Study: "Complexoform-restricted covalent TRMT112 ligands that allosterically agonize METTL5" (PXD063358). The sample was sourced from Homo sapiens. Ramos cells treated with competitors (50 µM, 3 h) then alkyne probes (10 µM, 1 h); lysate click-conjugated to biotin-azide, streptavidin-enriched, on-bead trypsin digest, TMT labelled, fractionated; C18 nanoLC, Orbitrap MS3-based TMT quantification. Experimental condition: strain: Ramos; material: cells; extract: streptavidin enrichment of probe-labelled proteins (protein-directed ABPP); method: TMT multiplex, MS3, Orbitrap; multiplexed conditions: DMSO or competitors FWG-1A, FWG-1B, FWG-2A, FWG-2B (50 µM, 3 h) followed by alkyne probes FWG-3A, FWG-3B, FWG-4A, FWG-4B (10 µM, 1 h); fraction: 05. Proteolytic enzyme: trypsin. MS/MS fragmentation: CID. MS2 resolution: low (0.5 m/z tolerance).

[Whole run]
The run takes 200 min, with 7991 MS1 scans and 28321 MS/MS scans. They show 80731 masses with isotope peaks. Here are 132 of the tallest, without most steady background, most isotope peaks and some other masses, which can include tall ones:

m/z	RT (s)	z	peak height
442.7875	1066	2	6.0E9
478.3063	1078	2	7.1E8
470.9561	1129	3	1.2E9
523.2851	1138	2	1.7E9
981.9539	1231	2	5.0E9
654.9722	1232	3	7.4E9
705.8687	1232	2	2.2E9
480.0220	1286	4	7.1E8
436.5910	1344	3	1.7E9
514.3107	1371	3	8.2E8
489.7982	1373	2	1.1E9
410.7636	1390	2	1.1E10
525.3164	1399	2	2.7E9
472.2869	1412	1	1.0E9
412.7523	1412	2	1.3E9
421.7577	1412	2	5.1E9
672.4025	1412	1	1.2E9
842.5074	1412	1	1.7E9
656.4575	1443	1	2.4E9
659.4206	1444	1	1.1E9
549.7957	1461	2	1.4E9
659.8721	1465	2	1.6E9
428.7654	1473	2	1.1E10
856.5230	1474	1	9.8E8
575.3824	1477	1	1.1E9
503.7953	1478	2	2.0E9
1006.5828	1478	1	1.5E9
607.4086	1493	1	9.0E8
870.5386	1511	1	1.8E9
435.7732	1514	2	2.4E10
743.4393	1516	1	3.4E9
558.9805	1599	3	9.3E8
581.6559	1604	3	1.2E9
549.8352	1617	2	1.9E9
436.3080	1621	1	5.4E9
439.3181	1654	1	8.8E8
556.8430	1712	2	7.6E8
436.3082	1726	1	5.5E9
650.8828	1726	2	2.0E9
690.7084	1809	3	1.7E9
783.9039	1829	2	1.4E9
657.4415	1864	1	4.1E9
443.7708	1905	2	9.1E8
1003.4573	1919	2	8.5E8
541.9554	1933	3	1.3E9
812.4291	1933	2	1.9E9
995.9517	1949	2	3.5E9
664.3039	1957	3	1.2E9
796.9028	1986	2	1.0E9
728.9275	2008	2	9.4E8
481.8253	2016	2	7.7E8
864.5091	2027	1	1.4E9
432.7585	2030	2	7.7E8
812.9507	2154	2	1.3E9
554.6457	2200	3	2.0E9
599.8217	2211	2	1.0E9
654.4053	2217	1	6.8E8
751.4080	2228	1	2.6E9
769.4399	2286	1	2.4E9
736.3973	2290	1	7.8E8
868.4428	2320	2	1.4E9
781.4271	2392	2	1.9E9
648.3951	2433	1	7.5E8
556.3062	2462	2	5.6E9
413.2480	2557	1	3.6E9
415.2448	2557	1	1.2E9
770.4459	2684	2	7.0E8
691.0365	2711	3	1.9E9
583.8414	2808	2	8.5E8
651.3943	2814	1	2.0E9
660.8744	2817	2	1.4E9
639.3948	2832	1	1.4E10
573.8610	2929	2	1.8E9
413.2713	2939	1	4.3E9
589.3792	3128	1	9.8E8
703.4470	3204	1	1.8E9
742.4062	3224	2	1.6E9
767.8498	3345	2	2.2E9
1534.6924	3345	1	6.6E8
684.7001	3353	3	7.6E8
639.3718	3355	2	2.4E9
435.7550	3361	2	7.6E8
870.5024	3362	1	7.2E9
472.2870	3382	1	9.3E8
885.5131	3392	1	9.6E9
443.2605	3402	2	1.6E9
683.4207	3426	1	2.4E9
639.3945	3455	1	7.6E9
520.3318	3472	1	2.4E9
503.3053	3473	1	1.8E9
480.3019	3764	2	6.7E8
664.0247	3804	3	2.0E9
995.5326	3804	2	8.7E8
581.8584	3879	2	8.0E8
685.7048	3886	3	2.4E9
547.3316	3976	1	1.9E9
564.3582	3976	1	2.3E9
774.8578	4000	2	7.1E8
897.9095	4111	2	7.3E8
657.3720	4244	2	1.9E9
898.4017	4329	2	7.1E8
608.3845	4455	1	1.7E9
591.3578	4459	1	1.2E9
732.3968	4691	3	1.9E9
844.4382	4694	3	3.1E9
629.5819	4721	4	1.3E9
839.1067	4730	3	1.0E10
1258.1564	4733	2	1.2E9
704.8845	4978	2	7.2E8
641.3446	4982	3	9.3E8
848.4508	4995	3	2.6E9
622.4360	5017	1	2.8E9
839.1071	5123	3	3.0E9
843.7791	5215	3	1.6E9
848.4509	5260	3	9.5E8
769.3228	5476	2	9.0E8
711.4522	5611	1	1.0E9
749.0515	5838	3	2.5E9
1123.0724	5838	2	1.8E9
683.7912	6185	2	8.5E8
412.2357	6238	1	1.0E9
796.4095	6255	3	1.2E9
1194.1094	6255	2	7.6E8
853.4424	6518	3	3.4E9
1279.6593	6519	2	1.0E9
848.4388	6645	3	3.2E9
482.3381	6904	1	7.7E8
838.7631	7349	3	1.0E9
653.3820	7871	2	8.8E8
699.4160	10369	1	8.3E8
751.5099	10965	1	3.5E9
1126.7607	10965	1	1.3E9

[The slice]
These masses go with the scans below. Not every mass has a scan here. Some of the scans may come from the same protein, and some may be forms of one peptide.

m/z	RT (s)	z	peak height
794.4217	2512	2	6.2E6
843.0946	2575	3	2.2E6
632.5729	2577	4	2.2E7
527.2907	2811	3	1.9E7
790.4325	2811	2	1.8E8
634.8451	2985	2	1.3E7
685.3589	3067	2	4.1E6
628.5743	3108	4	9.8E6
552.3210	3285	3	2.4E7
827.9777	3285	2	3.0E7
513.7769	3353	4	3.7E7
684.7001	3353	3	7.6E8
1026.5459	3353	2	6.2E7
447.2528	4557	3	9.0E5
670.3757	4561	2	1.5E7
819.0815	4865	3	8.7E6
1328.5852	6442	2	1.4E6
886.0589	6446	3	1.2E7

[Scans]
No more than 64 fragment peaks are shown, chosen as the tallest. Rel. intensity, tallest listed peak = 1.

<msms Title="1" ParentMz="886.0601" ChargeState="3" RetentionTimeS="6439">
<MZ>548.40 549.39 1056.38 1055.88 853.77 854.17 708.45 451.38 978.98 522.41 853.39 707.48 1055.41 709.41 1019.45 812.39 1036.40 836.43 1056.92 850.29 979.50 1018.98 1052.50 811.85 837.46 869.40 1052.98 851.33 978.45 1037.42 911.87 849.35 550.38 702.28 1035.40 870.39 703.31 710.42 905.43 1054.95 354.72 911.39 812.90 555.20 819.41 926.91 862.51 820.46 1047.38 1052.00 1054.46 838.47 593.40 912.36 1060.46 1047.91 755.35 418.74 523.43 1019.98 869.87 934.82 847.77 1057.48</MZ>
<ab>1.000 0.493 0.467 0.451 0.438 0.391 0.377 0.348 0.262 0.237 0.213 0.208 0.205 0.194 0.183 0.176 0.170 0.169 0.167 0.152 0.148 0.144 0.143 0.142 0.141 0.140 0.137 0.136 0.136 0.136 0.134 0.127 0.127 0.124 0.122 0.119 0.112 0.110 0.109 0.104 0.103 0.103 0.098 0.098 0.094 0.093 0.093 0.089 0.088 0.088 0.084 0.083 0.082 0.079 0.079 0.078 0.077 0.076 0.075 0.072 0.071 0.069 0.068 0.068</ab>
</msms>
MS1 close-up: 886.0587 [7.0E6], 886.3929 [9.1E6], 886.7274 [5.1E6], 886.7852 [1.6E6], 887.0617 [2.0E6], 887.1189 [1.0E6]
Suggested sequence: DM[Oxidation]EYFFGENWEEQVQC[Carbamidomethyl]PK[TMTpro]
Confidence in the match: 0.75
Close rivals: other [0.25]
Matched peaks:
y4²⁺	418.74
y1	451.38
y2	548.40
b4	555.20
b5	702.28
y3	708.45
y3 13C	709.41
y4	836.43
b6	849.35
b8	1035.40
b16²⁺	1054.95

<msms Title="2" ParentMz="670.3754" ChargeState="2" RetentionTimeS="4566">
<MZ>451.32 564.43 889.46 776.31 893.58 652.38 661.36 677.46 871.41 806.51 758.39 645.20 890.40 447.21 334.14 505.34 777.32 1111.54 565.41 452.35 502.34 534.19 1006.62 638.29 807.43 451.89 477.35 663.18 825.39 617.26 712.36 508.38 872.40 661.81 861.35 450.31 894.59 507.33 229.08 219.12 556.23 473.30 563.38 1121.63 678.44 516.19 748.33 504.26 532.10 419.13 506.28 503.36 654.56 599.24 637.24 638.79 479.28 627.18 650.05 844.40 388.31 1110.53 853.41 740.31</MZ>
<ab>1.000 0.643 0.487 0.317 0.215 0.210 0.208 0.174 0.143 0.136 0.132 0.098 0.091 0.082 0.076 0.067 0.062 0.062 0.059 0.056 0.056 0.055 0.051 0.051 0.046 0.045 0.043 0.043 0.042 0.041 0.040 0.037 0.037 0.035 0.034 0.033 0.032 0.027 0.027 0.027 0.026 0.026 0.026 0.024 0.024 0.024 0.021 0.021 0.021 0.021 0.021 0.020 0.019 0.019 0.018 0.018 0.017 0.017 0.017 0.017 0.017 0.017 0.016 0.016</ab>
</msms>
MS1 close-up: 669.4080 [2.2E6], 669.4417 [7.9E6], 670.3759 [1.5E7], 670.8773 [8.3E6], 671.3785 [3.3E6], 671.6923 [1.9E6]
Suggested sequence: M[Oxidation]ADLSELLK[TMTpro]
Confidence in the match: 0.99
Matched peaks:
b2	219.12
b3	334.14
b4	447.21
y1	451.32
b5-H2O	516.19
b5	534.19
y2	564.43
y2 13C	565.41
b6-H2O	645.20
prec-H2O²⁺	661.36
b6	663.18
y3	677.46
y3 13C	678.44
a7	748.33
b7-H2O	758.39
b7	776.31
b7 13C	777.32
y4	806.51
y4 13C	807.43
b8-H2O	871.41
b8-H2O 13C	872.40
b8	889.46
b8 13C	890.40
y5	893.58
y5 13C	894.59
y6	1006.62
y7	1121.63

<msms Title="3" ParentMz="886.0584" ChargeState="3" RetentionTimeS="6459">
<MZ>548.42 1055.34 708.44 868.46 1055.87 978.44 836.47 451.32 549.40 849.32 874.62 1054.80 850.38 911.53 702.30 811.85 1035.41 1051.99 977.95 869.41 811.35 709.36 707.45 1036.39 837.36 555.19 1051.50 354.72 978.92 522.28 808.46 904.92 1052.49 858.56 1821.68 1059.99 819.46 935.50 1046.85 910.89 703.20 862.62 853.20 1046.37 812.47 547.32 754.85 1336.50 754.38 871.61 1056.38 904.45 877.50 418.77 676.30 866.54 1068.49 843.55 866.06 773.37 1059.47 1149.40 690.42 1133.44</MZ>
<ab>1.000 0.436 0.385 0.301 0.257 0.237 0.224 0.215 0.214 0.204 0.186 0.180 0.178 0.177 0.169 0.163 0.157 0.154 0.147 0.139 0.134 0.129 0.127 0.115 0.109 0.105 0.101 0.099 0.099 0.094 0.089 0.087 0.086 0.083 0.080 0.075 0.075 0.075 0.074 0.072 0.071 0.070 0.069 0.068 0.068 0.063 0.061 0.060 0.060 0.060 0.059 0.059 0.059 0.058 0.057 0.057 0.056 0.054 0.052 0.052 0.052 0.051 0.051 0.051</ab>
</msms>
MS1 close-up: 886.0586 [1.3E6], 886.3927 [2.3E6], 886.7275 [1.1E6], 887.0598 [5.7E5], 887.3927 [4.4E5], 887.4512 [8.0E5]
Suggested sequence: DM[Oxidation]EYFFGENWEEQVQC[Carbamidomethyl]PK[TMTpro]
Confidence in the match: 0.99
Matched peaks:
y3²⁺	354.72
y4²⁺	418.77
y1	451.32
y2	548.42
y2 13C	549.40
b4	555.19
y3-H2O	690.42
b5	702.30
b5 13C	703.20
y3	708.44
y3 13C	709.36
y9²⁺	754.38
y10²⁺	811.85
y4-NH3	819.46
y4	836.47
y4 13C	837.36
b6	849.32
y12²⁺	904.92
b14²⁺	910.89
y5	935.50
y13²⁺	978.44
b8	1035.41
b8 13C	1036.39
y14²⁺	1051.99
b16²⁺	1055.34
b9	1149.40

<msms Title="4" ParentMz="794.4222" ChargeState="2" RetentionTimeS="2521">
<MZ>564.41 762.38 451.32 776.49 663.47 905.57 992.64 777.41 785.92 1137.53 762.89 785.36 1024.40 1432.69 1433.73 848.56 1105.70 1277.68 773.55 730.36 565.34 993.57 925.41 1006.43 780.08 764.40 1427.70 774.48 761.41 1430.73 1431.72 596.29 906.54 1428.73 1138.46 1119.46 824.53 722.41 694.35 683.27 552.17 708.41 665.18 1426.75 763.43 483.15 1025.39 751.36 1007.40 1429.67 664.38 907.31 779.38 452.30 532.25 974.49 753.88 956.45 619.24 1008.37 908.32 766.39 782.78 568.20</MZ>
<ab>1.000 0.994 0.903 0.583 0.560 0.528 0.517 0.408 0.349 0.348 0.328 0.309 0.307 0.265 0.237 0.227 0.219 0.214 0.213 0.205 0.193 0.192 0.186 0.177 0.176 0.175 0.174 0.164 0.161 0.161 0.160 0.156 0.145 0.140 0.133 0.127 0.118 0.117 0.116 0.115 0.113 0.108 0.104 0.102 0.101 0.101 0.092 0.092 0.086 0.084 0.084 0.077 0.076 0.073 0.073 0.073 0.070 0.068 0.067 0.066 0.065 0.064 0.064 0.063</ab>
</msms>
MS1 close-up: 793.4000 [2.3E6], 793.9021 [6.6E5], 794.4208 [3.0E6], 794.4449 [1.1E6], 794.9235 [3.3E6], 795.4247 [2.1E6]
Suggested sequence: YM[Oxidation]GDLSGGQVLK[TMTpro]
Confidence in the match: 0.99
Matched peaks:
y1	451.32
y1 13C	452.30
b4	483.15
y2	564.41
y2 13C	565.34
a5	568.20
b5	596.29
y3	663.47
y3 13C	664.38
b6-H2O	665.18
b6	683.27
y4-H2O	773.55
b8-H2O	779.38
prec-H2O²⁺	785.36
y5	848.56
y6	905.57
y6 13C	906.54
b9	925.41
y7-H2O	974.49
y7	992.64
y7 13C	993.57
b10-H2O	1006.43
b10	1024.40
b10 13C	1025.39
y8	1105.70
b11-H2O	1119.46
b11	1137.53
b11 13C	1138.46
y10	1277.68

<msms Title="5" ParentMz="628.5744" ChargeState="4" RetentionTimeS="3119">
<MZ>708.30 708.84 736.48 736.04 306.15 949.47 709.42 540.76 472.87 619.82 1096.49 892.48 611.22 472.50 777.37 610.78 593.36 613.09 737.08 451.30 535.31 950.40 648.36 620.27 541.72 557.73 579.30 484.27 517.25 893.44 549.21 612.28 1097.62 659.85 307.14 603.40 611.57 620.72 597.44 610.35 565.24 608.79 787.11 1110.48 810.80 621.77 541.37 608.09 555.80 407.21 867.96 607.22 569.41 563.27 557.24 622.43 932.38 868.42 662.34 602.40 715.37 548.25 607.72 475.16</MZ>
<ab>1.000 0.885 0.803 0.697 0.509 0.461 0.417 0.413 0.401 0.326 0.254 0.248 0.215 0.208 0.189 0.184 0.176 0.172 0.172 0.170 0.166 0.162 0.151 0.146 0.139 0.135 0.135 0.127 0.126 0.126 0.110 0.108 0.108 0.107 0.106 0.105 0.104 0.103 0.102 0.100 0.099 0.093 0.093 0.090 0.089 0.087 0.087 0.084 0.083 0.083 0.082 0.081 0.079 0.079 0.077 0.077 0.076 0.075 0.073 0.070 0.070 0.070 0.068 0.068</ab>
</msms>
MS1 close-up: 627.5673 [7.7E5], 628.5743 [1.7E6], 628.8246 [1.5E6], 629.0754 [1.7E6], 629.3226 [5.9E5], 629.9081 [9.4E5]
Suggested sequence: [TMTpro]-ETLEDGFPVHDGK[TMTpro]GDMR
Confidence in the match: 0.99
Matched peaks:
y2	306.15
y10³⁺	472.87
y6²⁺	484.27
b2-H2O	517.25
b2	535.31
y12³⁺	540.76
b8²⁺	597.44
y8²⁺	610.78
b3	648.36
y9²⁺ or y15³⁺	659.85
y10²⁺	708.30
b10²⁺	715.37
b15³⁺	736.48
b4	777.37
y13²⁺	867.96
b5	892.48
y14²⁺	932.38
b6	949.47
b6 13C	950.40
b7	1096.49
b7 13C	1097.62

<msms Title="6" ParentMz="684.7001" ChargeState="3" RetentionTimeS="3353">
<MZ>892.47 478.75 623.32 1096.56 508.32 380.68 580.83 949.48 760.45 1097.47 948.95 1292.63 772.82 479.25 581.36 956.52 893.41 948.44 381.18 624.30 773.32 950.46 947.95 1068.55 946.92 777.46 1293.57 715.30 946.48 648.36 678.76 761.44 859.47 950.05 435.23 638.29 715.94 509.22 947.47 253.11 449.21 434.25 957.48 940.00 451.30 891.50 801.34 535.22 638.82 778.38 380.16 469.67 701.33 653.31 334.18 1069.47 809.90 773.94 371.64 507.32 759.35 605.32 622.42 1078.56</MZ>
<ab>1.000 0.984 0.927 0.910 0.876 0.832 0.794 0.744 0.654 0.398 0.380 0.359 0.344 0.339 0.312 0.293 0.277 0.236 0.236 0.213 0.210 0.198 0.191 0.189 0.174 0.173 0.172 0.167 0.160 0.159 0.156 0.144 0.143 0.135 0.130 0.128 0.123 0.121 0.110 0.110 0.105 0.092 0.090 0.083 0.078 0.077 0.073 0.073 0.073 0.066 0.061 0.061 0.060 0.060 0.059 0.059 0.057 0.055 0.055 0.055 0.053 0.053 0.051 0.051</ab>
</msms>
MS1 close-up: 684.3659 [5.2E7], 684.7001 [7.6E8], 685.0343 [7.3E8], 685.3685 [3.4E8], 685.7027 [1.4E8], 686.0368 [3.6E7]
Compared with scan 5, the neutral mass is about 459.19 Da lighter. Recurring here: scan 5's b2, b3, b4, b5, b6, b7 and b10²⁺. Moved by the same mass, divided by the ion's charge: that scan's y10²⁺ to 478.75 (y6²⁺ here).
Suggested sequence: [TMTpro]-ETLEDGFPVHDGK[TMTpro]
Confidence in the match: 0.99
Matched peaks:
y4²⁺	380.68
b1	434.25
y1	451.30
y6²⁺	478.75
a2	507.32
y2	508.32
y2 13C	509.22
b2	535.22
y8²⁺	580.83
y3-H2O	605.32
y3	623.32
y3 13C	624.30
b3	648.36
prec-H2O³⁺	678.76
b10²⁺	715.30
y4	760.45
y4 13C	761.44
b11²⁺	772.82
b4	777.46
b4 13C	778.38
y12²⁺	809.90
y5	859.47
b5	892.47
b5 13C	893.41
b6	949.48
y6	956.52
y6 13C	957.48
b7-H2O	1078.56
b7	1096.56
b7 13C	1097.47
b9	1292.63
b9 13C	1293.57

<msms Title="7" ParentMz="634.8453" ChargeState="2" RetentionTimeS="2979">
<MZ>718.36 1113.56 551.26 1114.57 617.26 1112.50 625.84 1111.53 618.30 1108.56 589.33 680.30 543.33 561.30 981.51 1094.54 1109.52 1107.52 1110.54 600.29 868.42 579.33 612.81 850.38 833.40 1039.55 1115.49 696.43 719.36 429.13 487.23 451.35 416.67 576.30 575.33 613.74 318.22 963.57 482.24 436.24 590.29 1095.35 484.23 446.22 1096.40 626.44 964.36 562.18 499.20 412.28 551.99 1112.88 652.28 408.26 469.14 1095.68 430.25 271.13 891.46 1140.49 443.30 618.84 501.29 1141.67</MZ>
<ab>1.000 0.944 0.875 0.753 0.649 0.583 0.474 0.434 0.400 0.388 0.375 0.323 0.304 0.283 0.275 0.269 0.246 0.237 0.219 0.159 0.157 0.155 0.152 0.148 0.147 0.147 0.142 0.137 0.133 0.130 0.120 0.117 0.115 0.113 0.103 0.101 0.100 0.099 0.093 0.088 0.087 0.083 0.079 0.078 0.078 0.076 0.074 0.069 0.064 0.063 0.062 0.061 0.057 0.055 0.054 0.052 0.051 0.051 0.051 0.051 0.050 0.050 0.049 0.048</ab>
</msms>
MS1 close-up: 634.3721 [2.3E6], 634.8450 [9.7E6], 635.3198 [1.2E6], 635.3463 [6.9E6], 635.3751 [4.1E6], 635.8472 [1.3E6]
Suggested sequence: [TMTpro]-MDESTLLR
Confidence in the match: 0.99
Matched peaks:
y2-NH3	271.13
a1	408.26
b1	436.24
y4-H2O	484.23
b2	551.26
y5	589.33
y5 13C	590.29
prec-H2O²⁺	625.84
a3	652.28
b3	680.30
y6	718.36
y6 13C	719.36
y7	833.40
b5-H2O	850.38
b5	868.42
b6	981.51
b7	1094.54
b7 13C	1095.35

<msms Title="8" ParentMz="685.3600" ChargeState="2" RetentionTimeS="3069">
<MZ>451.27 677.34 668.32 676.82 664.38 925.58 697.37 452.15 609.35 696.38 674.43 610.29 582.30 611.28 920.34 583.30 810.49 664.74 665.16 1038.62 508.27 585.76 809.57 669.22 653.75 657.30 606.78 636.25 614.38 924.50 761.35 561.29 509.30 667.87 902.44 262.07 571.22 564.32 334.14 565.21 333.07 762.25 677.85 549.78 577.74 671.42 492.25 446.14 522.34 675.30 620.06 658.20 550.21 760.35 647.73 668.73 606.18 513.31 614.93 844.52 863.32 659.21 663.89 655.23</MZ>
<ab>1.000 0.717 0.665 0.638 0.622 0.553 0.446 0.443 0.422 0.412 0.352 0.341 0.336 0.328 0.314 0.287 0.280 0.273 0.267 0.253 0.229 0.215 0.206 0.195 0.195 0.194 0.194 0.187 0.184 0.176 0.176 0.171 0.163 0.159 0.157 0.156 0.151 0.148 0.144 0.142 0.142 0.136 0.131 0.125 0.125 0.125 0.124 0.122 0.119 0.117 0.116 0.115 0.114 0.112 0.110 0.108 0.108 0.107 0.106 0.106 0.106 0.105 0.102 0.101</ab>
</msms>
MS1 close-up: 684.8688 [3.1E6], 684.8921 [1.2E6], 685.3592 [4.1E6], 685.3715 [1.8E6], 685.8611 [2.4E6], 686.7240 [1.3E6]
Suggested sequence: M[Oxidation]NALDLNMK[TMTpro]
Confidence in the match: 0.99
Matched peaks:
b2	262.07
b3	333.07
b4	446.14
y1	451.27
b5	561.29
y2-H2O	564.32
y2	582.30
b6-NH3	657.30
b6	674.43
b6 13C	675.30
prec-H2O²⁺	676.82
prec-NH3²⁺	677.34
y3	696.38
a7	760.35
y4	809.57
y5	924.50

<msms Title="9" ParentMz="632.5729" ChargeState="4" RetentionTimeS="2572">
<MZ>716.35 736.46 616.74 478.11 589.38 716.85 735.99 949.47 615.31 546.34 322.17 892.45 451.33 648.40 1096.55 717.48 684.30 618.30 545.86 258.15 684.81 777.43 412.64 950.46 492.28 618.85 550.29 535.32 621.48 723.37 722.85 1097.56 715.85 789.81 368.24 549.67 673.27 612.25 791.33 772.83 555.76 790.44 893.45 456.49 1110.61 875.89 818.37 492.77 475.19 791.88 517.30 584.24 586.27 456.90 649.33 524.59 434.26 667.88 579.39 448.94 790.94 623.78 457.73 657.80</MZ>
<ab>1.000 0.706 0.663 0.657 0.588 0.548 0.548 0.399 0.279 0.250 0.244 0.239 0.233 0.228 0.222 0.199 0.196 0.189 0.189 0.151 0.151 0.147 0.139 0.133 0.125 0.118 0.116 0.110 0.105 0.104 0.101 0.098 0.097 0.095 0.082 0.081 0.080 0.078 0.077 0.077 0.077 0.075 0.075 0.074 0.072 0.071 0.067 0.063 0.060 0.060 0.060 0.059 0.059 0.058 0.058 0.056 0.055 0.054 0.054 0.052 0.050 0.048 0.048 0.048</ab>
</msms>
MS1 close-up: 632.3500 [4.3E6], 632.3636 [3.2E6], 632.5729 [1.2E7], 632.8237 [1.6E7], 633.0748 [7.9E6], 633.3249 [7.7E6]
Against scan 5, the neutral mass is about 15.99 Da heavier. The peaks in common include that scan's b2, b3, b4, b5, b6, b7, b10²⁺ and b15³⁺. Shifted by that mass, divided by the ion's charge: scan 5's y2 to 322.17, y6²⁺ to 492.28, y8²⁺ to 618.30, y10²⁺ to 716.35, y10³⁺ to 478.11.
Suggested sequence: [TMTpro]-ETLEDGFPVHDGK[TMTpro]GDM[Oxidation]R
Confidence in the match: 0.99
Matched peaks:
y2	322.17
y8³⁺	412.64
b1	434.26
y10³⁺	478.11
y6²⁺	492.28
b2-H2O	517.30
b2	535.32
y12³⁺	546.34
y8²⁺	618.30
b3	648.40
b3 13C	649.33
y9²⁺	667.88
b10²⁺	715.85
y10²⁺	716.35
b15³⁺	736.46
b11²⁺	772.83
b4	777.43
y11²⁺	789.81
y12²⁺	818.37
y13²⁺	875.89
b5	892.45
b5 13C	893.45
b6	949.47
b6 13C	950.46
b7	1096.55
b7 13C	1097.56

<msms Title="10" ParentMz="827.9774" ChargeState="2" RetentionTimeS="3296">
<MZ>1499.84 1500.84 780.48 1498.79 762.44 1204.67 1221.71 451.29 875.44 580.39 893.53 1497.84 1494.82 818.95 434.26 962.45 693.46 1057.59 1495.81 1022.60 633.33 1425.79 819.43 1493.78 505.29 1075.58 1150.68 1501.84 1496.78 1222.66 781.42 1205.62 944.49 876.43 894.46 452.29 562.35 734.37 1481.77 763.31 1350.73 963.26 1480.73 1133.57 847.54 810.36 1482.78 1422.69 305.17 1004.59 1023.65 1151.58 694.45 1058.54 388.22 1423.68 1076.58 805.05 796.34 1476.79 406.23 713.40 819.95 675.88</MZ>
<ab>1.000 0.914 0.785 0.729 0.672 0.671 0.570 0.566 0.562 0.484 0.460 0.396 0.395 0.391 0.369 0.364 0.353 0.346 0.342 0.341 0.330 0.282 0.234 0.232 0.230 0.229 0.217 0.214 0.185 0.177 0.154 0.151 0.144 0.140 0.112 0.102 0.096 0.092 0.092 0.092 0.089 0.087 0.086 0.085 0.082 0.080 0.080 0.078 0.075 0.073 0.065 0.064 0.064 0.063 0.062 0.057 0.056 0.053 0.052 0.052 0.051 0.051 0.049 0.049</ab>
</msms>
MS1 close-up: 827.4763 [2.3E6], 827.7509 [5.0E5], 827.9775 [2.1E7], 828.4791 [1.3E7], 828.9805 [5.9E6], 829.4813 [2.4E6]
Suggested sequence: [TMTpro]-EAQELSLEK[TMTpro]
Confidence in the match: 0.99
Matched peaks:
a1	406.23
b1	434.26
y1	451.29
y1 13C	452.29
b2	505.29
y2-H2O	562.35
y2	580.39
b3	633.33
y3	693.46
y3 13C	694.45
a4	734.37
b4	762.44
b4 13C	763.31
y4	780.48
y4 13C	781.42
prec-H2O²⁺	818.95
b5	875.44
b5 13C	876.43
y5	893.53
y5 13C	894.46
b6-H2O	944.49
b6	962.45
b6 13C	963.26
y6-H2O	1004.59
y6	1022.60
y6 13C	1023.65
b7-H2O	1057.59
b7	1075.58
b7 13C	1076.58
y7-NH3	1133.57
y7	1150.68
y7 13C	1151.58
b8	1204.67
b8 13C	1205.62
y8	1221.71
y8 13C	1222.66

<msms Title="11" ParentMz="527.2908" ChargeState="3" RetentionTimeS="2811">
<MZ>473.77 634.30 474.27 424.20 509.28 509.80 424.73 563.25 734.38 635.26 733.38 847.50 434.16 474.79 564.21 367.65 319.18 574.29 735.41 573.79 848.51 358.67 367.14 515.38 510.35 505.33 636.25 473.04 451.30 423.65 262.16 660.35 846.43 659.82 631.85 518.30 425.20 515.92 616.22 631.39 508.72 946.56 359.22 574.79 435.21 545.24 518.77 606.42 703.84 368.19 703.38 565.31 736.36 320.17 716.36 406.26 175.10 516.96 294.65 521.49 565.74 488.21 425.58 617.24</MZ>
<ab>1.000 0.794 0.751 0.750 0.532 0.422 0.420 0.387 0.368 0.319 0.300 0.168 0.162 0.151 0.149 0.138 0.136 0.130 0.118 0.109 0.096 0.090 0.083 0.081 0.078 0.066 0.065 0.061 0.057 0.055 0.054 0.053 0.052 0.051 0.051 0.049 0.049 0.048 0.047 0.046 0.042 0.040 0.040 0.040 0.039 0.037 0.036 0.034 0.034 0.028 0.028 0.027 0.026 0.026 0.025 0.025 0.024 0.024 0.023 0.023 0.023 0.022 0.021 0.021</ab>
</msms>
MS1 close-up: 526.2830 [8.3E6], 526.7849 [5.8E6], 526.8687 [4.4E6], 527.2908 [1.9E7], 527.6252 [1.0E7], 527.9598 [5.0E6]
Suggested sequence: [TMTpro]-TVTQLVAEDGSR
Confidence in the match: 0.99
Matched peaks:
y1	175.10
y2	262.16
y3	319.18
y7²⁺	367.14
b1	406.26
y8²⁺	424.20
y4	434.16
y4 13C	435.21
b6²⁺	473.77
b2	505.33
b7²⁺	509.28
y5-H2O	545.24
y5	563.25
y5 13C	564.21
b8²⁺	574.29
b3	606.42
y6-H2O	616.22
b9²⁺	631.39
y6	634.30
y6 13C	635.26
b10²⁺	659.82
b11²⁺	703.38
y7	733.38
b4	734.38
b4 13C	735.41
y8	846.43
b5	847.50
b5 13C	848.51
b6	946.56

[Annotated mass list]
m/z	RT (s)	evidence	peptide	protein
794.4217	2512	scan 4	YM[Oxidation]GDLSGGQVLK[TMTpro]	HMOX2
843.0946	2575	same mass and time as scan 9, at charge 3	[TMTpro]-ETLEDGFPVHDGK[TMTpro]GDM[Oxidation]R	HMOX2
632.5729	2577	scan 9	[TMTpro]-ETLEDGFPVHDGK[TMTpro]GDM[Oxidation]R	HMOX2
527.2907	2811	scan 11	[TMTpro]-TVTQLVAEDGSR	TRABD
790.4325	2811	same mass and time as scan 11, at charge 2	[TMTpro]-TVTQLVAEDGSR	TRABD
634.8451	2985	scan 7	[TMTpro]-MDESTLLR	TRABD
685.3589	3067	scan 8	M[Oxidation]NALDLNMK[TMTpro]	HMOX2
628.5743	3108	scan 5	[TMTpro]-ETLEDGFPVHDGK[TMTpro]GDMR	HMOX2
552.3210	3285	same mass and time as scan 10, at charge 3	[TMTpro]-EAQELSLEK[TMTpro]	TRABD
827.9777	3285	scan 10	[TMTpro]-EAQELSLEK[TMTpro]	TRABD
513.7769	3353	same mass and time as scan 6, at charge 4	[TMTpro]-ETLEDGFPVHDGK[TMTpro]	HMOX2
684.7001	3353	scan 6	[TMTpro]-ETLEDGFPVHDGK[TMTpro]	HMOX2
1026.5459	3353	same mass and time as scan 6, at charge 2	[TMTpro]-ETLEDGFPVHDGK[TMTpro]	HMOX2
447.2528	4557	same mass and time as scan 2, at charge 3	M[Oxidation]ADLSELLK[TMTpro]	HMOX2
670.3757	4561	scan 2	M[Oxidation]ADLSELLK[TMTpro]	HMOX2
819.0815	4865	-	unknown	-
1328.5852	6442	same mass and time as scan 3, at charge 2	DM[Oxidation]EYFFGENWEEQVQC[Carbamidomethyl]PK[TMTpro]	HMOX2
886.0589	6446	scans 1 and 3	DM[Oxidation]EYFFGENWEEQVQC[Carbamidomethyl]PK[TMTpro]	HMOX2

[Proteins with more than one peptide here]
- Scans 2, 3, 4, 5, 6, 8 and 9: 6 peptides of Heme oxygenase 2 (HMOX2, P30519). These scans cover residues 30-38, 112-129, 157-168, 206-214 and 247-263 of its 316 residues. Scan 1 may belong here too.
- Scans 7, 10 and 11: 3 peptides of TraB domain-containing protein (TRABD, Q9H4I3). These scans cover residues 63-74 and 117-133 of its 376 residues.